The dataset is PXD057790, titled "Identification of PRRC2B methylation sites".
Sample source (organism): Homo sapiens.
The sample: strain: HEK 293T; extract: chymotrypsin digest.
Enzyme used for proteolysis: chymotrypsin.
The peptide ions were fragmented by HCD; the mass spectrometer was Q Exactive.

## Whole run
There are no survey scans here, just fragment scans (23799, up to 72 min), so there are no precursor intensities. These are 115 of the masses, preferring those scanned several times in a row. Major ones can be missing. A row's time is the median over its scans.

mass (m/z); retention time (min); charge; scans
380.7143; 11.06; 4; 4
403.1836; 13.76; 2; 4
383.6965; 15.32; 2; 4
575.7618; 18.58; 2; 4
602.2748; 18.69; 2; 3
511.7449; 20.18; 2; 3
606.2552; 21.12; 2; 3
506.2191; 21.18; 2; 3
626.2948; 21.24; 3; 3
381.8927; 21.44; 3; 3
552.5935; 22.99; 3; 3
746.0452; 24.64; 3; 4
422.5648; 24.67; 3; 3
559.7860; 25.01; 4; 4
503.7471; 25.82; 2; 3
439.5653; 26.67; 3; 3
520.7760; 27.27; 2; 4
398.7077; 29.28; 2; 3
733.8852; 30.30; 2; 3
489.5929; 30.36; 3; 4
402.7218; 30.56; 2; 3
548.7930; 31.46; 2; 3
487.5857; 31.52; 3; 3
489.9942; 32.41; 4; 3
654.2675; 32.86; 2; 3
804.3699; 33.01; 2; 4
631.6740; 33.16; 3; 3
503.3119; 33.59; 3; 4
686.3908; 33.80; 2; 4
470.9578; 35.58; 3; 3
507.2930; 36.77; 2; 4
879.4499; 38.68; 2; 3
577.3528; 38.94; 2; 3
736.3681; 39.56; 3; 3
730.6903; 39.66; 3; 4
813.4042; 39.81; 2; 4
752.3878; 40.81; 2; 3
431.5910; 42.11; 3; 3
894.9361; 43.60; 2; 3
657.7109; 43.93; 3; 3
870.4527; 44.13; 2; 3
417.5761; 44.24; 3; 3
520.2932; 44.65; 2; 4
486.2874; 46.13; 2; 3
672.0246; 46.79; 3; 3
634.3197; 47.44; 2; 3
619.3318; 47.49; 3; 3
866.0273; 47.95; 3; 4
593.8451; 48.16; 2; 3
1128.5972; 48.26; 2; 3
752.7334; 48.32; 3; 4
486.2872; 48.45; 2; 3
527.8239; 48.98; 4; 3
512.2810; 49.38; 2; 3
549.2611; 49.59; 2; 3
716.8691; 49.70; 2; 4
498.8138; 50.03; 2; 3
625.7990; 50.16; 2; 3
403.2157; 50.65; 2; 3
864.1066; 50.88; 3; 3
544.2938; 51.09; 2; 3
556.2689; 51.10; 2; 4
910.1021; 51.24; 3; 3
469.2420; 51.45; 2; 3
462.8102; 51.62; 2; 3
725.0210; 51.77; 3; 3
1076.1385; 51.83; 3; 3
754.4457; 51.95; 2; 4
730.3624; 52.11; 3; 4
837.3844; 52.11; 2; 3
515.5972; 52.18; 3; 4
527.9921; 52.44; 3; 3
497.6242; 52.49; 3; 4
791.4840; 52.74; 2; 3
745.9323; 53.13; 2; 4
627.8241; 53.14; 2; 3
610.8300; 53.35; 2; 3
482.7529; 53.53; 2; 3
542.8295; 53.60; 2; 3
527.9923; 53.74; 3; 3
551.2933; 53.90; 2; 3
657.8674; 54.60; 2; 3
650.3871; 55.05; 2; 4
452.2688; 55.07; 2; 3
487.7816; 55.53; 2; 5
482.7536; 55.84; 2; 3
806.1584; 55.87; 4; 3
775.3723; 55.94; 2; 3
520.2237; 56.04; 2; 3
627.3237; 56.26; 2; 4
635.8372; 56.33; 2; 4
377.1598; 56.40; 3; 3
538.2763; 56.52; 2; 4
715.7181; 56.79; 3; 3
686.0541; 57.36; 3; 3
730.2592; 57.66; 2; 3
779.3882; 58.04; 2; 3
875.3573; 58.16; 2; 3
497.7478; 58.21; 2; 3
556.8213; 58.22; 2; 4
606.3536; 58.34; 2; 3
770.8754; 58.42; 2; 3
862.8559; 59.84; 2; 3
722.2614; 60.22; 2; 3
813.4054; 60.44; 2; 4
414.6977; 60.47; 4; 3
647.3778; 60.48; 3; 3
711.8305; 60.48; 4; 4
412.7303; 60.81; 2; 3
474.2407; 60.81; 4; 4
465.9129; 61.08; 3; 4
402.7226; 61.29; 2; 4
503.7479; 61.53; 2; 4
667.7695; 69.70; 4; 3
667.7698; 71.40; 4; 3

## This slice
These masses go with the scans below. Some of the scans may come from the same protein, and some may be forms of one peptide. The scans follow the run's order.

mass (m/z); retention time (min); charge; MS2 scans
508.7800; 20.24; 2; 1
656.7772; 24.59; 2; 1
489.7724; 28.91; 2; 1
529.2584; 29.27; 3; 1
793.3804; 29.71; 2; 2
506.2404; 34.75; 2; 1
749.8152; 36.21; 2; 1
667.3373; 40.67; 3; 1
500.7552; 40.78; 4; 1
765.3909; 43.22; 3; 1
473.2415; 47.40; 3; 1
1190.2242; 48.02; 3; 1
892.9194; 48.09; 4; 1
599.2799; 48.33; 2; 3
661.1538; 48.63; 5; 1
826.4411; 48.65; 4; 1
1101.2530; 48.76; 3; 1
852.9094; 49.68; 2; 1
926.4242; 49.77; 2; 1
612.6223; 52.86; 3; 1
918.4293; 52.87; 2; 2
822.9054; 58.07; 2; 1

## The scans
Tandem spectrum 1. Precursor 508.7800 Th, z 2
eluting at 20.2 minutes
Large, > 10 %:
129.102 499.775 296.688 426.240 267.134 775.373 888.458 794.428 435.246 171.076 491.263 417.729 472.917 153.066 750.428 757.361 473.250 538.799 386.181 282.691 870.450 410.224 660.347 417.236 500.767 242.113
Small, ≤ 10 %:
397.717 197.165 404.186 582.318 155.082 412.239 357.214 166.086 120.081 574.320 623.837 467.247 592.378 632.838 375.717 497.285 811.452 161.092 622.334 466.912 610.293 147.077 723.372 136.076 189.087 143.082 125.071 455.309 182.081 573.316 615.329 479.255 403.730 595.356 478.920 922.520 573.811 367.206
Best candidate: KLDKQHTF
Certainty: near certain
Other possibilities: none
From: Eukaryotic translation initiation factor 3 subunit B (EIF3B, P55884)
Fragment assignments:
m/z 120.081: immonium F
m/z 166.086: y1
m/z 267.134: y2
m/z 357.214: b3
m/z 367.206: b6-NH3^2+
m/z 375.717: b6^2+
m/z 386.181: y3-H2O
m/z 417.236: b7-H2O^2+
m/z 417.729: b7-NH3^2+
m/z 426.240: b7^2+
m/z 499.775: p-H2O^2+
m/z 595.356: b5-H2O
m/z 660.347: y5
m/z 750.428: b6
m/z 757.361: y6-H2O
m/z 775.373: y6
m/z 870.450: y7-H2O
m/z 888.458: y7

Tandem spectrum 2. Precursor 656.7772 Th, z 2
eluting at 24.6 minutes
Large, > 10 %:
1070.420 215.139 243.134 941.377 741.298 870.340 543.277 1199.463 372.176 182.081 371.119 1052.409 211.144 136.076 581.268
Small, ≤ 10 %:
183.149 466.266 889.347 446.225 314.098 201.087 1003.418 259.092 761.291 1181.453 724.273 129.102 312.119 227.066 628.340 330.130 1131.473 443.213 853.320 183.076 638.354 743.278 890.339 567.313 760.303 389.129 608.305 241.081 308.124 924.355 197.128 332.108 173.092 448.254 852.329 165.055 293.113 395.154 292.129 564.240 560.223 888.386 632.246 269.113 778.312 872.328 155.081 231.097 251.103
Best candidate: LEEAEC[Carbamidomethyl]RDQY
Certainty: near certain
Other possibilities: none
From: Eukaryotic translation initiation factor 3 subunit B (EIF3B, P55884)
Fragment assignments:
m/z 136.076: immonium Y
m/z 173.092: int. EA-CO
m/z 182.081: y1
m/z 183.076: int. EA-H2O
m/z 201.087: int. EA
m/z 215.139: a2
m/z 231.097: int. EE-CO
m/z 241.081: int. EE-H2O
m/z 243.134: b2
m/z 259.092: int. EE
m/z 292.129: y2-H2O
m/z 293.113: y2-NH3
m/z 312.119: int. EEA-H2O
m/z 330.130: int. EEA
m/z 372.176: b3
m/z 443.213: b4
m/z 560.223: int. C[Carbamidomethyl]RDQ
m/z 564.240: y4-NH3
m/z 581.268: y4
m/z 724.273: y5-NH3
m/z 741.298: y5
m/z 852.329: y6-H2O
m/z 853.320: y6-NH3
m/z 870.340: y6
m/z 888.386: b7
m/z 924.355: y7-NH3
m/z 941.377: y7
m/z 1003.418: b8
m/z 1052.409: y8-H2O
m/z 1070.420: y8
m/z 1131.473: b9
m/z 1181.453: y9-H2O
m/z 1199.463: y9

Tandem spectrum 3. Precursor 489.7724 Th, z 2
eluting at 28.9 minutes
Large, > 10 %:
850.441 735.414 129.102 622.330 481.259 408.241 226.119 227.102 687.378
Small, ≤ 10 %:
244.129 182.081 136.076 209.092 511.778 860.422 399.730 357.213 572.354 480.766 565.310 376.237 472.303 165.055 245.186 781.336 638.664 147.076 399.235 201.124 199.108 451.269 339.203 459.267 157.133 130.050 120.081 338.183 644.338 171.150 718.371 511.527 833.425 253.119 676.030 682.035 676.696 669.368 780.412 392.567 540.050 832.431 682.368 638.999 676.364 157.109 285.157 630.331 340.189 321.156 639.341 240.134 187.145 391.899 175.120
Best candidate: KDLGNLRY
Certainty: near certain
Other possibilities: none
From: Eukaryotic translation initiation factor 3 subunit B (EIF3B, P55884)
Fragment assignments:
m/z 136.076: immonium Y
m/z 182.081: y1
m/z 199.108: b4-NH3^2+
m/z 226.119: b2-H2O
m/z 227.102: b2-NH3
m/z 244.129: b2
m/z 285.157: int. LGN
m/z 321.156: y2-NH3
m/z 338.183: y2
m/z 339.203: b3-H2O
m/z 340.189: b3-NH3
m/z 357.213: b3
m/z 399.235: b7^2+
m/z 451.269: y3
m/z 480.766: p-H2O^2+
m/z 481.259: p-NH3^2+
m/z 565.310: y4
m/z 622.330: y5
m/z 735.414: y6
m/z 832.431: y7-H2O
m/z 850.441: y7

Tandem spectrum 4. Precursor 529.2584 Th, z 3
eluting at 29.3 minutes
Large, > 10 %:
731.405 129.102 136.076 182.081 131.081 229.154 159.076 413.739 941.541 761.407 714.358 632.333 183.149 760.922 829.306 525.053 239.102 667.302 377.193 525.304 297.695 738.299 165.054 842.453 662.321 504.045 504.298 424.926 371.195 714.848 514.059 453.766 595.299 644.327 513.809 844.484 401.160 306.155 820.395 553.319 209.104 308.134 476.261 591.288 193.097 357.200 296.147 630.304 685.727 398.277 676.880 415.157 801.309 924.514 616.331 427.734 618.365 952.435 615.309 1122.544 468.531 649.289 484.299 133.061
Best candidate: ASPAHAVDAVKNADGY
Certainty: near certain
Other possibilities: none
From: Eukaryotic translation initiation factor 3 subunit B (EIF3B, P55884)
Fragment assignments:
m/z 131.081: a2
m/z 136.076: immonium Y
m/z 159.076: b2
m/z 182.081: y1
m/z 239.102: y2
m/z 306.155: int. PAH
m/z 377.193: int. PAHA
m/z 476.261: int. PAHAV
m/z 591.288: int. PAHAVD
m/z 630.304: y12^2+
m/z 649.289: y6-H2O
m/z 667.302: y6
m/z 820.395: b9
m/z 952.435: y9
m/z 1122.544: y11

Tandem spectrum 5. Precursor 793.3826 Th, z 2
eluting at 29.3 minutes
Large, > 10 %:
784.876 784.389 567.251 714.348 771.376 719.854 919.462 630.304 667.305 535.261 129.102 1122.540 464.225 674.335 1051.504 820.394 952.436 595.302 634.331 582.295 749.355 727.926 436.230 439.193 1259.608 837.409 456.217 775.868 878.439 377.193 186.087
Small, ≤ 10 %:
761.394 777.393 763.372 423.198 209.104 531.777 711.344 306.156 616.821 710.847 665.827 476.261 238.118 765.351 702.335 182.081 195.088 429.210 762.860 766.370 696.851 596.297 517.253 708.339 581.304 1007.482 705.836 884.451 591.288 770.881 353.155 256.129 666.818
Same neutral mass as scan 4, at another charge and at about the same time. Recurring here: that scan's b9, y1, y6, y9, y11 and y12^2+.
Best candidate: ASPAHAVDAVKNADGY
Certainty: near certain
Other possibilities: none
From: Eukaryotic translation initiation factor 3 subunit B (EIF3B, P55884)
Fragment assignments:
m/z 182.081: y1
m/z 186.087: int. NA
m/z 209.104: int. AH
m/z 238.118: b3-H2O
m/z 256.129: b3
m/z 306.156: int. PAH
m/z 377.193: int. PAHA
m/z 423.198: int. HAVD
m/z 429.210: int. KNAD
m/z 436.230: a5
m/z 464.225: b5
m/z 476.261: int. PAHAV
m/z 517.253: b6-H2O
m/z 535.261: b6
m/z 581.304: b12^2+
m/z 591.288: int. PAHAVD
m/z 616.821: b13^2+
m/z 630.304: y12^2+
m/z 634.331: b7
m/z 665.827: y13^2+
m/z 667.305: y6
m/z 674.335: b14^2+
m/z 705.836: y14-NH3^2+
m/z 714.348: y14^2+
m/z 749.355: b8
m/z 766.370: y7
m/z 784.876: p-NH3^2+
m/z 820.394: b9
m/z 837.409: y8
m/z 919.462: b10
m/z 952.436: y9
m/z 1051.504: y10
m/z 1122.540: y11
m/z 1259.608: y12

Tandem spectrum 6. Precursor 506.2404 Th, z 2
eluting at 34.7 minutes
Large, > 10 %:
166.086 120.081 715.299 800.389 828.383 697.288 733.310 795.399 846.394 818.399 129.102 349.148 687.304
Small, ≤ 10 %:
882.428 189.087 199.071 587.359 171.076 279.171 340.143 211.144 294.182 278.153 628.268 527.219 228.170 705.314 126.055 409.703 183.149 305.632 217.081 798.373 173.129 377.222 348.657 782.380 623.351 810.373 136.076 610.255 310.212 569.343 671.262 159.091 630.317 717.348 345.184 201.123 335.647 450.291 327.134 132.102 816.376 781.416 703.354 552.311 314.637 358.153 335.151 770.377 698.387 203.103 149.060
Best candidate: ESGDRTSIF
Certainty: near certain
Other possibilities: none
From: Eukaryotic translation initiation factor 3 subunit B (EIF3B, P55884)
Fragment assignments:
m/z 120.081: immonium F
m/z 166.086: y1
m/z 173.129: int. SI-CO
m/z 189.087: a2
m/z 199.071: b2-H2O
m/z 201.123: int. SI
m/z 217.081: b2
m/z 279.171: y2
m/z 314.637: b6-H2O^2+
m/z 358.153: b7-H2O^2+
m/z 527.219: b5-H2O
m/z 623.351: y5
m/z 628.268: b6-H2O
m/z 705.314: a7
m/z 715.299: b7-H2O
m/z 733.310: b7
m/z 795.399: y7
m/z 818.399: a8
m/z 828.383: b8-H2O
m/z 846.394: b8
m/z 882.428: y8

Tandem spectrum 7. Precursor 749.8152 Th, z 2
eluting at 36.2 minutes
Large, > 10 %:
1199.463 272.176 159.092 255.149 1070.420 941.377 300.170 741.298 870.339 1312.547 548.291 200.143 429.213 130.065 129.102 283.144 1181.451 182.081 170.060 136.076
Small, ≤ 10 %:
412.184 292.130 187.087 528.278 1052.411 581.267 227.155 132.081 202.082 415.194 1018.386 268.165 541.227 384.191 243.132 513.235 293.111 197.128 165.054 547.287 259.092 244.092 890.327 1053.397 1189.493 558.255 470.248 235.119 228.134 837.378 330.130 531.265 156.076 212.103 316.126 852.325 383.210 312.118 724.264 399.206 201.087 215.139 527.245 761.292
Compared with scan 2, the neutral mass is about 186.08 Da heavier. Recurring here: that scan's y1, y4, y5, y6, y7, y8 and y9. Moved by the same mass: that scan's b2 to 429.213 (b3 here), b3 to 558.255 (b4 here), b8 to 1189.493 (b9 here).
Best candidate: WLEEAEC[Carbamidomethyl]RDQY
Certainty: near certain
Other possibilities: none
From: Eukaryotic translation initiation factor 3 subunit B (EIF3B, P55884)
Fragment assignments:
m/z 136.076: immonium Y
m/z 159.092: immonium W
m/z 182.081: y1
m/z 201.087: int. EA
m/z 215.139: int. LE-CO
m/z 243.132: int. LE
m/z 244.092: int. DQ
m/z 259.092: int. EE
m/z 272.176: a2
m/z 292.130: y2-H2O
m/z 293.111: y2-NH3
m/z 300.170: b2
m/z 312.118: int. EEA-H2O
m/z 330.130: int. EEA
m/z 429.213: b3
m/z 558.255: b4
m/z 581.267: y4
m/z 741.298: y5
m/z 852.325: y6-H2O
m/z 870.339: y6
m/z 941.377: y7
m/z 1052.411: y8-H2O
m/z 1053.397: y8-NH3
m/z 1070.420: y8
m/z 1181.451: y9-H2O
m/z 1189.493: b9
m/z 1199.463: y9
m/z 1312.547: y10

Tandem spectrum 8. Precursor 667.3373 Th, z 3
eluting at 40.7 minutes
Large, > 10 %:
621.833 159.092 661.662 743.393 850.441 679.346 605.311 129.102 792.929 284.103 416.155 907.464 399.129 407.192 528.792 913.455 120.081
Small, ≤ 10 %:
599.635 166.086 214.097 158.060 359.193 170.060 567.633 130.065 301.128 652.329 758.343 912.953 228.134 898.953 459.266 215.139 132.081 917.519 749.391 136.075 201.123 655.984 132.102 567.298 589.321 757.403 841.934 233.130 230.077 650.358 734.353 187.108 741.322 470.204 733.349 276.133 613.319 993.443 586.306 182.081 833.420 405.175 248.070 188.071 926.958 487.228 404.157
Best candidate: WNDVKDPVSIEERARW
Certainty: very likely
Other possibilities: none
From: Eukaryotic translation initiation factor 3 subunit B (EIF3B, P55884)
Fragment assignments:
m/z 159.092: immonium W
m/z 187.108: int. VS
m/z 201.123: int. SI
m/z 230.077: int. ND
m/z 284.103: b2-NH3
m/z 301.128: b2
m/z 359.193: y5^2+
m/z 399.129: b3-NH3
m/z 416.155: b3
m/z 567.298: y14^3+
m/z 567.633: y14^3+ iso1
m/z 605.311: y15^3+
m/z 613.319: y10-NH3^2+
m/z 621.833: y10^2+
m/z 661.662: p-NH3^3+
m/z 679.346: y11^2+
m/z 741.322: b6-NH3
m/z 743.393: y12^2+
m/z 758.343: b6
m/z 792.929: y13^2+
m/z 841.934: y14-NH3^2+
m/z 850.441: y14^2+
m/z 898.953: y15-NH3^2+
m/z 907.464: y15^2+

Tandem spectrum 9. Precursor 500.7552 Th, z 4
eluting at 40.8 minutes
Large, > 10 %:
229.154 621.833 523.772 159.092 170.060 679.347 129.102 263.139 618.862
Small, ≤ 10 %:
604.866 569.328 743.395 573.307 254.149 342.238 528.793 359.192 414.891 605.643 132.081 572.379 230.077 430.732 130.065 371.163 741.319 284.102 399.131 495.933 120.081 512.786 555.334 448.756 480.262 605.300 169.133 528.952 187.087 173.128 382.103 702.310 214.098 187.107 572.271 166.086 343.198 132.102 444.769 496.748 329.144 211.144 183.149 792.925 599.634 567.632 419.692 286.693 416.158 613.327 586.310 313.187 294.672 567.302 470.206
The same neutral mass as scan 8, at another charge and at about the same time. The peaks in common include that scan's b3, y5^2+, y10^2+, y11^2+, y12^2+, y13^2+ and y14^3+.
Best candidate: WNDVKDPVSIEERARW
Certainty: near certain
Other possibilities: none
From: Eukaryotic translation initiation factor 3 subunit B (EIF3B, P55884)
Fragment assignments:
m/z 159.092: immonium W
m/z 187.087: y1-H2O
m/z 284.102: b2-NH3
m/z 294.672: y4^2+
m/z 329.144: int. NDV
m/z 343.198: int. DVK
m/z 359.192: y5^2+
m/z 371.163: b6-NH3^2+
m/z 399.131: b3-NH3
m/z 414.891: y10^3+
m/z 416.158: b3
m/z 419.692: b7-NH3^2+
m/z 480.262: y7^2+
m/z 495.933: y12^3+
m/z 523.772: y8^2+
m/z 528.952: y13^3+
m/z 567.302: y14^3+
m/z 567.632: y14^3+ iso1
m/z 573.307: y9^2+
m/z 613.327: y10-NH3^2+
m/z 621.833: y10^2+
m/z 679.347: y11^2+
m/z 741.319: b6-NH3
m/z 743.395: y12^2+
m/z 792.925: y13^2+

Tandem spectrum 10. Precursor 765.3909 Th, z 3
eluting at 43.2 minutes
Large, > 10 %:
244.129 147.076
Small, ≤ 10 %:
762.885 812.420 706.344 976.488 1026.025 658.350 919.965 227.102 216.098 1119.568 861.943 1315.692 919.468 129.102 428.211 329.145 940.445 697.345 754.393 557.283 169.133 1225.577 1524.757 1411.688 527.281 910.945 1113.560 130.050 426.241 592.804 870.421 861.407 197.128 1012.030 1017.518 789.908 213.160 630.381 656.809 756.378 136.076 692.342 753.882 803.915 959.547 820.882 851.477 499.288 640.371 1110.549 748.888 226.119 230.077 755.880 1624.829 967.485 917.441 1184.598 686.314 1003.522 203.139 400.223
Best candidate: KDRPQEADGIDSVIVVDNVPQ
Certainty: near certain
Other possibilities: none
From: Eukaryotic translation initiation factor 3 subunit B (EIF3B, P55884)
Fragment assignments:
m/z 130.050: y1-NH3
m/z 147.076: y1
m/z 169.133: int. VP-CO
m/z 197.128: int. VP
m/z 213.160: int. VI
m/z 226.119: b2-H2O
m/z 227.102: b2-NH3
m/z 230.077: int. DN
m/z 244.129: b2
m/z 329.145: int. QEA
m/z 428.211: int. VVDN
m/z 656.809: b12^2+
m/z 697.345: b13-H2O^2+
m/z 706.344: b13^2+
m/z 753.882: b14-H2O^2+
m/z 754.393: b6
m/z 762.885: b14^2+
m/z 803.915: b15-NH3^2+
m/z 812.420: b15^2+
m/z 861.943: b16^2+
m/z 910.945: b17-NH3^2+
m/z 919.468: b17^2+
m/z 919.965: b17^2+ iso1
m/z 940.445: b8
m/z 967.485: b18-H2O^2+
m/z 976.488: b18^2+
m/z 1017.518: b19-NH3^2+
m/z 1026.025: b19^2+
m/z 1110.549: b10
m/z 1184.598: y11
m/z 1225.577: b11
m/z 1411.688: b13
m/z 1524.757: b14

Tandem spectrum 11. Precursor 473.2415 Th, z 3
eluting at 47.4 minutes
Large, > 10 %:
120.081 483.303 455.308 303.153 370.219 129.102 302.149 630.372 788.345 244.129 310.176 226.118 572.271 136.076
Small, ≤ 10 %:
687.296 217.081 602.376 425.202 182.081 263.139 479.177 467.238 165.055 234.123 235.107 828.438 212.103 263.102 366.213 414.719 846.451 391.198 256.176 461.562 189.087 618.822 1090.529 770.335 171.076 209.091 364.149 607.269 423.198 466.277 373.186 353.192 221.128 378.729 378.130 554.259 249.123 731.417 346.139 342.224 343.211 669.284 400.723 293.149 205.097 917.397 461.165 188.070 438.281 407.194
Best candidate: RVNLFTDFDKY
Certainty: near certain
Other possibilities: none
From: Eukaryotic translation initiation factor 3 subunit B (EIF3B, P55884)
Fragment assignments:
m/z 120.081: b2-NH3^2+
m/z 136.076: immonium Y
m/z 182.081: y1
m/z 189.087: int. TD-CO
m/z 217.081: int. TD
m/z 221.128: int. FT-CO
m/z 235.107: int. DF-CO
m/z 244.129: int. DK
m/z 249.123: int. FT
m/z 256.176: b2
m/z 263.102: int. DF
m/z 293.149: y2-NH3
m/z 310.176: y2
m/z 342.224: a3
m/z 346.139: int. FTD-H2O
m/z 353.192: b3-NH3
m/z 364.149: int. FTD
m/z 366.213: b6^2+
m/z 370.219: b3
m/z 378.130: int. DFD
m/z 391.198: int. FDK
m/z 407.194: y3-H2O
m/z 414.719: b7-H2O^2+
m/z 425.202: y3
m/z 455.308: a4
m/z 466.277: b4-NH3
m/z 467.238: p-H2O^3+
m/z 479.177: int. TDFD
m/z 483.303: b4
m/z 554.259: y4-H2O
m/z 572.271: y4
m/z 602.376: a5
m/z 618.822: b10^2+
m/z 630.372: b5
m/z 669.284: y5-H2O
m/z 687.296: y5
m/z 731.417: b6
m/z 770.335: y6-H2O
m/z 788.345: y6
m/z 828.438: b7-H2O
m/z 846.451: b7
m/z 917.397: y7-H2O
m/z 1090.529: b9-H2O

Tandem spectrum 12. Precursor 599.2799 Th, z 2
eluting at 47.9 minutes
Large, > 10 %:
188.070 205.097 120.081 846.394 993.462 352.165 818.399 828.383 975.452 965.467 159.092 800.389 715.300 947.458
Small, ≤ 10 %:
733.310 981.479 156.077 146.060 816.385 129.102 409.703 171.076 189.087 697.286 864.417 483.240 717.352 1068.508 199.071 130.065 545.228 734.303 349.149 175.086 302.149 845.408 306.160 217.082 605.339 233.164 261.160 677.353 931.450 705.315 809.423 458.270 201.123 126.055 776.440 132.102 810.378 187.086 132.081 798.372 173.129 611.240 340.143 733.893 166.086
Against scan 6, the neutral mass is about 186.08 Da heavier. Recurring here: scan 6's b2, b7 and b8. Moved by the same mass: that scan's y1 to 352.165 (y2 here), y5 to 809.423 (y6 here), y7 to 981.479 (y8 here), y8 to 1068.508 (y9 here).
Best candidate: ESGDRTSIFW
Certainty: near certain
Other possibilities: none
From: Eukaryotic translation initiation factor 3 subunit B (EIF3B, P55884)
Fragment assignments:
m/z 120.081: immonium F
m/z 159.092: immonium W
m/z 173.129: int. SI-CO
m/z 187.086: y1-H2O
m/z 189.087: a2
m/z 199.071: b2-H2O
m/z 201.123: int. SI
m/z 205.097: y1
m/z 217.082: b2
m/z 233.164: int. IF-CO
m/z 261.160: int. IF
m/z 352.165: y2
m/z 458.270: int. RTSI
m/z 545.228: b5
m/z 705.315: a7
m/z 715.300: b7-H2O
m/z 733.310: b7
m/z 809.423: y6
m/z 818.399: a8
m/z 828.383: b8-H2O
m/z 846.394: b8
m/z 965.467: a9
m/z 975.452: b9-H2O
m/z 981.479: y8
m/z 993.462: b9
m/z 1068.508: y9

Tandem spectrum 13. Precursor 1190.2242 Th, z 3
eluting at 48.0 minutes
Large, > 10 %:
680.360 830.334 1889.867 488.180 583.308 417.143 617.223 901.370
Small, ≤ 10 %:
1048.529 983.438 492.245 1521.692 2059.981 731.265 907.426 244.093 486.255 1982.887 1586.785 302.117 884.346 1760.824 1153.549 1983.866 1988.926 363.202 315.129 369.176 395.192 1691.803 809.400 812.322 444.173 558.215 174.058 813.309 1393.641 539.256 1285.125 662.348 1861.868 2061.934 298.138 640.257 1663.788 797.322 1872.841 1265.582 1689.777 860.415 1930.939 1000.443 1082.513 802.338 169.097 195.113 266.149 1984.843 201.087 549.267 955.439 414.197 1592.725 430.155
Best candidate: [Acetyl]-MQDAENVAVPEAAEERAEPGQQQPAAEPPPAEGL
Certainty: very likely
Other possibilities: none
From: Eukaryotic translation initiation factor 3 subunit B (EIF3B, P55884)
Fragment assignments:
m/z 169.097: int. PA
m/z 174.058: b1
m/z 195.113: int. PP
m/z 201.087: int. AE
m/z 244.093: int. QD
m/z 266.149: int. PPA
m/z 298.138: int. PEA
m/z 302.117: b2
m/z 315.129: int. QDA
m/z 363.202: int. PPPA
m/z 369.176: int. PEAA
m/z 395.192: int. AEPP
m/z 414.197: int. AENV
m/z 417.143: b3
m/z 430.155: int. DAEN
m/z 444.173: int. QDAE
m/z 486.255: y5
m/z 488.180: b4
m/z 492.245: int. PPPAE
m/z 539.256: int. PGQQQ
m/z 549.267: int. PPPAEG
m/z 583.308: y6
m/z 617.223: b5
m/z 662.348: y7-H2O
m/z 680.360: y7
m/z 731.265: b6
m/z 802.338: a7
m/z 809.400: y8
m/z 812.322: b7-H2O
m/z 813.309: b7-NH3
m/z 830.334: b7
m/z 884.346: b8-NH3
m/z 901.370: b8
m/z 1000.443: b9
m/z 1048.529: y11
m/z 1586.785: y16
m/z 1689.777: y33-NH3^2+
m/z 1982.887: b18

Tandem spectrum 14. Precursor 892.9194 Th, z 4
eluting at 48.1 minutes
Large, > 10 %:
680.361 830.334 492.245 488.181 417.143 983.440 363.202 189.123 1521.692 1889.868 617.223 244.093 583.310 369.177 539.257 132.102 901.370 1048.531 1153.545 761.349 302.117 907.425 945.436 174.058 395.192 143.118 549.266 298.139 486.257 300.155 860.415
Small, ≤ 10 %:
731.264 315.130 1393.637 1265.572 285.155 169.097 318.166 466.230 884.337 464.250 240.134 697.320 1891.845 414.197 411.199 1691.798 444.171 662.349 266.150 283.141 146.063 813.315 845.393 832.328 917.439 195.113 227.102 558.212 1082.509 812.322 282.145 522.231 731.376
The same neutral mass as scan 13, at another charge and at about the same time. Recurring here: scan 13's b5, b6, b7, b8, y5, y6, y7 and y11.
Best candidate: [Acetyl]-MQDAENVAVPEAAEERAEPGQQQPAAEPPPAEGL
Certainty: very likely
Other possibilities: none
From: Eukaryotic translation initiation factor 3 subunit B (EIF3B, P55884)
Fragment assignments:
m/z 132.102: y1
m/z 146.063: a1
m/z 169.097: int. PA
m/z 174.058: b1
m/z 189.123: y2
m/z 195.113: int. PP
m/z 227.102: int. PE
m/z 240.134: int. PAA
m/z 244.093: int. QD
m/z 266.150: int. PPA
m/z 283.141: int. PGQ
m/z 285.155: int. NVA
m/z 298.139: int. PEA
m/z 300.155: y3-H2O
m/z 302.117: b2
m/z 315.130: int. QDA
m/z 318.166: y3
m/z 363.202: int. PPPA
m/z 369.177: int. PEAA
m/z 395.192: int. AEPP
m/z 411.199: int. PGQQ
m/z 414.197: int. AENV
m/z 417.143: b3
m/z 444.171: int. QDAE
m/z 466.230: int. PAAEP
m/z 486.257: y5
m/z 488.181: b4
m/z 492.245: int. PPPAE
m/z 539.257: int. PGQQQ
m/z 549.266: int. PPPAEG
m/z 583.310: y6
m/z 617.223: b5
m/z 662.349: y7-H2O
m/z 680.361: y7
m/z 731.264: b6
m/z 812.322: b7-H2O
m/z 813.315: b7-NH3
m/z 830.334: b7
m/z 884.337: b8-NH3
m/z 901.370: b8
m/z 1048.531: y11

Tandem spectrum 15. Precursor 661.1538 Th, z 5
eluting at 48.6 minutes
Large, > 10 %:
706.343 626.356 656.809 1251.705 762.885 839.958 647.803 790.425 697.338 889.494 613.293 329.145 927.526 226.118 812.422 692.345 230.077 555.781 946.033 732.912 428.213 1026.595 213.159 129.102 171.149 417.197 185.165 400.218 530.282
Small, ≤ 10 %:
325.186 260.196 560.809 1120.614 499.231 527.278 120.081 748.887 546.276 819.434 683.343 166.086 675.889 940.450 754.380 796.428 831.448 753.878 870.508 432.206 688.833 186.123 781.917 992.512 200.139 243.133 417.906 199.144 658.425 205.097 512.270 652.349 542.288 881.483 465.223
Relative to scan 10, this peptide measures about 1007.58 Da heavier. Shared peaks include scan 10's b6, b8, b12^2+, b13^2+, b14^2+ and b15^2+.
Best candidate: KDRPQEADGIDSVIVVDNVPQVGPDRLEKL
Certainty: near certain
Other possibilities: none
From: Eukaryotic translation initiation factor 3 subunit B (EIF3B, P55884)
Fragment assignments:
m/z 171.149: int. VV-CO
m/z 185.165: int. VI-CO
m/z 199.144: int. VV
m/z 213.159: int. VI
m/z 226.118: b2-H2O
m/z 230.077: int. DN
m/z 243.133: int. LE
m/z 260.196: y2
m/z 325.186: int. VPQ
m/z 329.145: int. QEA
m/z 417.906: y11^3+
m/z 428.213: int. VVDN
m/z 555.781: b10^2+
m/z 613.293: b11^2+
m/z 626.356: y11^2+
m/z 647.803: b12-H2O^2+
m/z 656.809: b12^2+
m/z 658.425: y5
m/z 675.889: y12^2+
m/z 697.338: b13-H2O^2+
m/z 706.343: b13^2+
m/z 732.912: y13^2+
m/z 753.878: b14-H2O^2+
m/z 754.380: b6
m/z 762.885: b14^2+
m/z 781.917: y14-NH3^2+
m/z 790.425: y14^2+
m/z 812.422: b15^2+
m/z 831.448: y15-NH3^2+
m/z 839.958: y15^2+
m/z 870.508: y7
m/z 889.494: y16^2+
m/z 927.526: y8
m/z 940.450: b8
m/z 946.033: y17^2+
m/z 1026.595: y9
m/z 1251.705: y11

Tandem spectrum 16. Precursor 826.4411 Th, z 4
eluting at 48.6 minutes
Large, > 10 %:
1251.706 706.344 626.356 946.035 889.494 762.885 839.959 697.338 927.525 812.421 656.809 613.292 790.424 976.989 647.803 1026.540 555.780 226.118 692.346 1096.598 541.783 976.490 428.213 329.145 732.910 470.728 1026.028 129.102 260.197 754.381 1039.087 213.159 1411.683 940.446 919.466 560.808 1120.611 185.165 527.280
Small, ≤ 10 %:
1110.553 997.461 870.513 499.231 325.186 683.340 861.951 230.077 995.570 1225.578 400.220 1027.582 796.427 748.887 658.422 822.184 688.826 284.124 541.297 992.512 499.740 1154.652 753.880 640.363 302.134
Best candidate: KDRPQEADGIDSVIVVDNVPQVGPDRLEKL selected as M+1
Certainty: near certain
Other possibilities: none
From: Eukaryotic translation initiation factor 3 subunit B (EIF3B, P55884)
Fragment assignments:
m/z 185.165: int. VI-CO
m/z 213.159: int. VI
m/z 226.118: b2-H2O
m/z 230.077: int. DN
m/z 260.197: y2
m/z 284.124: int. DSV-H2O
m/z 302.134: int. DSV
m/z 325.186: int. VPQ
m/z 329.145: int. QEA
m/z 428.213: int. VVDN
m/z 470.728: b8^2+
m/z 527.280: y14^3+
m/z 555.780: b10^2+
m/z 613.292: b11^2+
m/z 626.356: y11^2+
m/z 647.803: b12-H2O^2+
m/z 656.809: b12^2+
m/z 658.422: y5
m/z 697.338: b13-H2O^2+
m/z 706.344: b13^2+
m/z 732.910: y13^2+
m/z 753.880: b14-H2O^2+
m/z 754.381: b6
m/z 762.885: b14^2+
m/z 790.424: y14^2+
m/z 812.421: b15^2+
m/z 839.959: y15^2+
m/z 861.951: b16^2+
m/z 889.494: y16^2+
m/z 919.466: b17^2+
m/z 927.525: y8
m/z 940.446: b8
m/z 946.035: y17^2+
m/z 976.490: b18^2+
m/z 976.989: b18^2+ iso1
m/z 995.570: y18^2+
m/z 997.461: b9
m/z 1026.028: b19^2+
m/z 1039.087: y19^2+
m/z 1096.598: y20^2+
m/z 1110.553: b10
m/z 1154.652: y10
m/z 1225.578: b11
m/z 1251.706: y11
m/z 1411.683: b13

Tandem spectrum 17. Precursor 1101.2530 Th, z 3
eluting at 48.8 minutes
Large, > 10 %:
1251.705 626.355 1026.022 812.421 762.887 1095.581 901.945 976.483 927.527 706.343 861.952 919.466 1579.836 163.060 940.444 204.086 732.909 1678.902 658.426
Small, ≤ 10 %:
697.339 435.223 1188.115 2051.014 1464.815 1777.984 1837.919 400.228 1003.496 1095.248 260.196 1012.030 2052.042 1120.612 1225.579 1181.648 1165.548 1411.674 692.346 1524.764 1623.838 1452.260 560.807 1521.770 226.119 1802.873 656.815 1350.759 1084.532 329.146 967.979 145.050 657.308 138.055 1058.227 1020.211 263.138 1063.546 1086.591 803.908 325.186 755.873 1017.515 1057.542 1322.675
The same neutral mass as scan 15, at another charge and at about the same time. The peaks in common include that scan's b14^2+, b15^2+, y2, y5, y8, y11, y11^2+ and y13^2+.
Best candidate: KDRPQEADGIDSVIVVDNVPQVGPDRLEKL
Certainty: very likely
Other possibilities: none
From: Eukaryotic translation initiation factor 3 subunit B (EIF3B, P55884)
Fragment assignments:
m/z 226.119: b2-H2O
m/z 260.196: y2
m/z 325.186: int. VPQ
m/z 329.146: int. QEA
m/z 400.228: b3
m/z 626.355: y11^2+
m/z 656.815: b12^2+
m/z 658.426: y5
m/z 697.339: b13-H2O^2+
m/z 706.343: b13^2+
m/z 732.909: y13^2+
m/z 762.887: b14^2+
m/z 803.908: b15-NH3^2+
m/z 812.421: b15^2+
m/z 861.952: b16^2+
m/z 919.466: b17^2+
m/z 927.527: y8
m/z 940.444: b8
m/z 967.979: b18-NH3^2+
m/z 976.483: b18^2+
m/z 1017.515: b19-NH3^2+
m/z 1020.211: y28^3+
m/z 1026.022: b19^2+
m/z 1095.248: p-H2O^3+
m/z 1095.581: p-NH3^3+
m/z 1181.648: y22^2+
m/z 1188.115: b22^2+
m/z 1225.579: b11
m/z 1251.705: y11
m/z 1322.675: b25^2+
m/z 1350.759: y12
m/z 1411.674: b13
m/z 1464.815: y13
m/z 1521.770: b28^2+
m/z 1524.764: b14
m/z 1579.836: y14
m/z 1623.838: b15
m/z 1678.902: y15
m/z 1777.984: y16
m/z 1837.919: b17
m/z 2051.014: b19

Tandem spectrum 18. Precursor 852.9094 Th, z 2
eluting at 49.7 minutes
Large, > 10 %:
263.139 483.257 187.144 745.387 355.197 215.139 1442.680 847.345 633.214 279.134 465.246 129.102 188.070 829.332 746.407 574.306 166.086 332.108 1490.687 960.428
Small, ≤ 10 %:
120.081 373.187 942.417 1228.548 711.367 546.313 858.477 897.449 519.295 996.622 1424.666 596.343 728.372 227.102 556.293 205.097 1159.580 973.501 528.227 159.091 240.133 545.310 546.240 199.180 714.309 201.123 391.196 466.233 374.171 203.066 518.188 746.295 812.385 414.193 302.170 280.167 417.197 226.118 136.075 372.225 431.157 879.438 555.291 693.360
Best candidate: TISDEWDIPEKQPF
Certainty: near certain
Other possibilities: none
From: Eukaryotic translation initiation factor 3 subunit B (EIF3B, P55884)
Fragment assignments:
m/z 120.081: immonium F
m/z 159.091: immonium W
m/z 166.086: y1
m/z 187.144: a2
m/z 201.123: int. IS
m/z 203.066: int. SD
m/z 215.139: b2
m/z 226.118: int. QP
m/z 227.102: int. PE
m/z 263.139: y2
m/z 302.170: b3
m/z 332.108: int. SDE
m/z 355.197: int. PEK
m/z 373.187: y3-H2O
m/z 374.171: y3-NH3
m/z 391.196: y3
m/z 417.197: b4
m/z 431.157: int. DEW
m/z 483.257: int. PEKQ
m/z 518.188: int. SDEW
m/z 519.295: y4
m/z 528.227: b5-H2O
m/z 546.240: b5
m/z 714.309: b6-H2O
m/z 745.387: y6
m/z 829.332: b7-H2O
m/z 847.345: b7
m/z 858.477: y7
m/z 942.417: b8-H2O
m/z 960.428: b8
m/z 973.501: y8
m/z 1159.580: y9
m/z 1424.666: b12-H2O
m/z 1442.680: b12
m/z 1490.687: y12

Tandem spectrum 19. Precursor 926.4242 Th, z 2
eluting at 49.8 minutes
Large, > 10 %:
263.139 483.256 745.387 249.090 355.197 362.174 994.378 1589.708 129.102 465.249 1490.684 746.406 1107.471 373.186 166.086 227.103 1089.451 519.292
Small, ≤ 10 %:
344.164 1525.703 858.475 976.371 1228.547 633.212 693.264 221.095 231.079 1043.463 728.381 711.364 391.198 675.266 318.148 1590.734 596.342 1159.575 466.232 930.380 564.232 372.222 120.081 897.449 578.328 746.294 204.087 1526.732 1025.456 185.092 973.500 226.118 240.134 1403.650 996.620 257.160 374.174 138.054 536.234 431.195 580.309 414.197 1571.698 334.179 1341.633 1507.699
Against scan 18, this peptide measures about 147.03 Da heavier. The peaks in common include scan 18's y2, y3, y4, y6, y7, y8, y9 and y12. Shifted by that mass: scan 18's b2 to 362.174 (b3 here), b4 to 564.232 (b5 here), b7 to 994.378 (b8 here), b8 to 1107.471 (b9 here), b12 to 1589.708 (b13 here).
Best candidate: M[Oxidation]TISDEWDIPEKQPF
Certainty: near certain
Other possibilities: none
From: Eukaryotic translation initiation factor 3 subunit B (EIF3B, P55884)
Fragment assignments:
m/z 120.081: immonium F
m/z 166.086: y1
m/z 185.092: b2-CH4SO
m/z 221.095: a2
m/z 226.118: int. QP
m/z 227.103: int. PE
m/z 231.079: b2-H2O
m/z 249.090: b2
m/z 257.160: int. KQ
m/z 263.139: y2
m/z 334.179: a3
m/z 344.164: b3-H2O
m/z 355.197: int. PEK
m/z 362.174: b3
m/z 373.186: y3-H2O
m/z 374.174: y3-NH3
m/z 391.198: y3
m/z 431.195: b4-H2O
m/z 483.256: int. PEKQ
m/z 519.292: y4
m/z 564.232: b5
m/z 580.309: int. PEKQP
m/z 675.266: b6-H2O
m/z 745.387: y6
m/z 858.475: y7
m/z 930.380: b8-CH4SO
m/z 973.500: y8
m/z 976.371: b8-H2O
m/z 994.378: b8
m/z 1043.463: b9-CH4SO
m/z 1089.451: b9-H2O
m/z 1107.471: b9
m/z 1159.575: y9
m/z 1403.650: y11
m/z 1490.684: y12
m/z 1571.698: b13-H2O
m/z 1589.708: b13

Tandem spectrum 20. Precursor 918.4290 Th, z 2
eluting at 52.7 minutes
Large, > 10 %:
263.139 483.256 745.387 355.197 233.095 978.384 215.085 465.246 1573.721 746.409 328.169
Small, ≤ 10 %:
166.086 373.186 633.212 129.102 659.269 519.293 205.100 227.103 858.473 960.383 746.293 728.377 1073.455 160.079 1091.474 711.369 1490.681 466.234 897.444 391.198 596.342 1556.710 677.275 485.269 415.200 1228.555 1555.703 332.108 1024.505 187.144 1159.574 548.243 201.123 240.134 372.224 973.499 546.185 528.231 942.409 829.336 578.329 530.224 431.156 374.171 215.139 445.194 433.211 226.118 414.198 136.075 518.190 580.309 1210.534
Against scan 19, the neutral mass is about 15.99 Da lighter. Shared peaks include that scan's y2, y3, y4, y6, y7, y8, y9 and y12. Shifted by that mass: scan 19's b2 to 233.095, b5 to 548.243, b8 to 978.384, b9 to 1091.474, b13 to 1573.721.
Best candidate: MTISDEWDIPEKQPF
Certainty: near certain
Other possibilities: none
From: Eukaryotic translation initiation factor 3 subunit B (EIF3B, P55884)
Fragment assignments:
m/z 166.086: y1
m/z 187.144: int. TI-CO
m/z 201.123: int. IS
m/z 205.100: a2
m/z 215.085: b2-H2O
m/z 215.139: int. TI
m/z 226.118: int. QP
m/z 227.103: int. PE
m/z 233.095: b2
m/z 263.139: y2
m/z 328.169: b3-H2O
m/z 332.108: int. SDE
m/z 355.197: int. PEK
m/z 373.186: y3-H2O
m/z 374.171: y3-NH3
m/z 391.198: y3
m/z 415.200: b4-H2O
m/z 431.156: int. DEW
m/z 433.211: b4
m/z 445.194: int. ISDE
m/z 483.256: int. PEKQ
m/z 518.190: int. SDEW
m/z 519.293: y4
m/z 530.224: b5-H2O
m/z 546.185: int. DEWD
m/z 548.243: b5
m/z 580.309: int. PEKQP
m/z 659.269: b6-H2O
m/z 677.275: b6
m/z 745.387: y6
m/z 858.473: y7
m/z 960.383: b8-H2O
m/z 973.499: y8
m/z 978.384: b8
m/z 1073.455: b9-H2O
m/z 1091.474: b9
m/z 1159.574: y9
m/z 1490.681: y12
m/z 1555.703: b13-H2O
m/z 1556.710: b13-H2O iso1
m/z 1573.721: b13

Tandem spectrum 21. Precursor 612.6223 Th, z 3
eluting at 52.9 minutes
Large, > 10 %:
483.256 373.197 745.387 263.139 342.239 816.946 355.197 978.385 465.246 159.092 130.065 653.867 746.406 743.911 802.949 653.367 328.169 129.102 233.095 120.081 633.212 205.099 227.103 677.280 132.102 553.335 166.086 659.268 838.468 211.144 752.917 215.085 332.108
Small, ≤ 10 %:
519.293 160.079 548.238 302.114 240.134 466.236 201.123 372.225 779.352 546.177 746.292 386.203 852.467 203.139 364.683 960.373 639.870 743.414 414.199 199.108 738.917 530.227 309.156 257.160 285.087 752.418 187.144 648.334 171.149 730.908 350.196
Same neutral mass as scan 20, at another charge and at about the same time. The peaks in common include scan 20's b2, b5, b6, b8, y1, y2, y4 and y6.
Best candidate: MTISDEWDIPEKQPF
Certainty: near certain
Other possibilities: none
From: Eukaryotic translation initiation factor 3 subunit B (EIF3B, P55884)
Fragment assignments:
m/z 120.081: immonium F
m/z 159.092: immonium W
m/z 166.086: y1
m/z 205.099: a2
m/z 215.085: b2-H2O
m/z 233.095: b2
m/z 263.139: y2
m/z 328.169: b3-H2O
m/z 332.108: int. SDE
m/z 355.197: int. PEK
m/z 364.683: y6-NH3^2+
m/z 373.197: y6^2+
m/z 386.203: int. EKQ
m/z 483.256: int. PEKQ
m/z 519.293: y4
m/z 530.227: b5-H2O
m/z 548.238: b5
m/z 648.334: y5
m/z 659.268: b6-H2O
m/z 677.280: b6
m/z 745.387: y6
m/z 960.373: b8-H2O
m/z 978.385: b8

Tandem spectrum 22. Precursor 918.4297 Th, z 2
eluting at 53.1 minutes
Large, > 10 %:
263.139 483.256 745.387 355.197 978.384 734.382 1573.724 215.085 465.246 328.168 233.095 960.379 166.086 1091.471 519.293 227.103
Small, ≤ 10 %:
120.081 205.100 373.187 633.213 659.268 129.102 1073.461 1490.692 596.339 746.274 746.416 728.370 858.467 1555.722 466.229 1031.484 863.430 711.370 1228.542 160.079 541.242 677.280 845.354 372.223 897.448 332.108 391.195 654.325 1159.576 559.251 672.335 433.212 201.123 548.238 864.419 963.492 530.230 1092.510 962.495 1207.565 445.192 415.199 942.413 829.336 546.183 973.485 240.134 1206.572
The same neutral mass as scan 21, in a different charge state and at about the same time. Recurring here: that scan's b2, b5, b6, b8, y1, y2, y4 and y6.
Best candidate: MTISDEWDIPEKQPF
Certainty: near certain
Other possibilities: none
From: Eukaryotic translation initiation factor 3 subunit B (EIF3B, P55884)
Fragment assignments:
m/z 120.081: immonium F
m/z 166.086: y1
m/z 201.123: int. IS
m/z 205.100: a2
m/z 215.085: b2-H2O
m/z 227.103: int. PE
m/z 233.095: b2
m/z 263.139: y2
m/z 328.168: b3-H2O
m/z 332.108: int. SDE
m/z 355.197: int. PEK
m/z 373.187: y3-H2O
m/z 391.195: y3
m/z 415.199: b4-H2O
m/z 433.212: b4
m/z 445.192: int. ISDE
m/z 483.256: int. PEKQ
m/z 519.293: y4
m/z 530.230: b5-H2O
m/z 546.183: int. DEWD
m/z 548.238: b5
m/z 659.268: b6-H2O
m/z 677.280: b6
m/z 745.387: y6
m/z 845.354: b7-H2O
m/z 858.467: y7
m/z 960.379: b8-H2O
m/z 978.384: b8
m/z 1073.461: b9-H2O
m/z 1091.471: b9
m/z 1159.576: y9
m/z 1490.692: y12
m/z 1555.722: b13-H2O
m/z 1573.724: b13

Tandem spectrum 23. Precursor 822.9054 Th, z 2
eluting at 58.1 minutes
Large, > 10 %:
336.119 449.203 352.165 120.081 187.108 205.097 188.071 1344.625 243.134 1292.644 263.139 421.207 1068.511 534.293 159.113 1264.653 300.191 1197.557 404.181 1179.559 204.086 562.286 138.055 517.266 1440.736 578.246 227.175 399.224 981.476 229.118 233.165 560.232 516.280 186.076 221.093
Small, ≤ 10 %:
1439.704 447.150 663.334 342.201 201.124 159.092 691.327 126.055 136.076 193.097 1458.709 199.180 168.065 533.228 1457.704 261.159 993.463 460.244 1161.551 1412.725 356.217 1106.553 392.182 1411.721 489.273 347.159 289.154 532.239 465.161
Best candidate: SVIFESGDRTSIFW selected as M+1
Certainty: near certain
Other possibilities: none
From: Eukaryotic translation initiation factor 3 subunit B (EIF3B, P55884)
Fragment assignments:
m/z 120.081: immonium F
m/z 159.092: immonium W
m/z 159.113: a2
m/z 187.108: b2
m/z 205.097: y1
m/z 300.191: b3
m/z 352.165: y2
m/z 489.273: int. VIFE
m/z 663.334: b6
m/z 981.476: y8
m/z 1068.511: y9
m/z 1161.551: b11-H2O
m/z 1179.559: b11
m/z 1197.557: y10
m/z 1264.653: a12
m/z 1292.644: b12
m/z 1344.625: y11
m/z 1411.721: a13
m/z 1412.725: a13 iso1
m/z 1439.704: b13
m/z 1457.704: y12
m/z 1458.709: y12 iso1

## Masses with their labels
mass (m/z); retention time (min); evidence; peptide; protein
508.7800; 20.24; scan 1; KLDKQHTF; EIF3B
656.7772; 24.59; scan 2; LEEAEC[Carbamidomethyl]RDQY; EIF3B
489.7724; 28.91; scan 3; KDLGNLRY; EIF3B
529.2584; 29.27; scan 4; ASPAHAVDAVKNADGY; EIF3B
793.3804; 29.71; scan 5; ASPAHAVDAVKNADGY; EIF3B
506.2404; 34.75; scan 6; ESGDRTSIF; EIF3B
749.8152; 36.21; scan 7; WLEEAEC[Carbamidomethyl]RDQY; EIF3B
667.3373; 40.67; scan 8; WNDVKDPVSIEERARW; EIF3B
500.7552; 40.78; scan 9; WNDVKDPVSIEERARW; EIF3B
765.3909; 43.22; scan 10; KDRPQEADGIDSVIVVDNVPQ; EIF3B
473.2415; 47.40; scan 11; RVNLFTDFDKY; EIF3B
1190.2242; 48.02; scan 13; [Acetyl]-MQDAENVAVPEAAEERAEPGQQQPAAEPPPAEGL; EIF3B
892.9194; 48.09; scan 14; [Acetyl]-MQDAENVAVPEAAEERAEPGQQQPAAEPPPAEGL; EIF3B
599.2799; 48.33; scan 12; ESGDRTSIFW; EIF3B
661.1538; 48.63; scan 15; KDRPQEADGIDSVIVVDNVPQVGPDRLEKL; EIF3B
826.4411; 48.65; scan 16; KDRPQEADGIDSVIVVDNVPQVGPDRLEKL selected as M+1; EIF3B
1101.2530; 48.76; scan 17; KDRPQEADGIDSVIVVDNVPQVGPDRLEKL; EIF3B
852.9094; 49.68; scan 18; TISDEWDIPEKQPF; EIF3B
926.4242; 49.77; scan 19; M[Oxidation]TISDEWDIPEKQPF; EIF3B
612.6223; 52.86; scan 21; MTISDEWDIPEKQPF; EIF3B
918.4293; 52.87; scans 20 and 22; MTISDEWDIPEKQPF; EIF3B
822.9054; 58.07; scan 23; SVIFESGDRTSIFW selected as M+1; EIF3B

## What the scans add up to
- Scans 1, 2, 3, 4, 5, 6, 7, 8, 9, 10, 11, 12, 13, 14, 15, 16, 17, 18, 19, 20, 21, 22 and 23: 15 peptides of Eukaryotic translation initiation factor 3 subunit B (EIF3B, P55884). These scans cover residues 1-34, 174-203 and 238-335 of its 814 residues.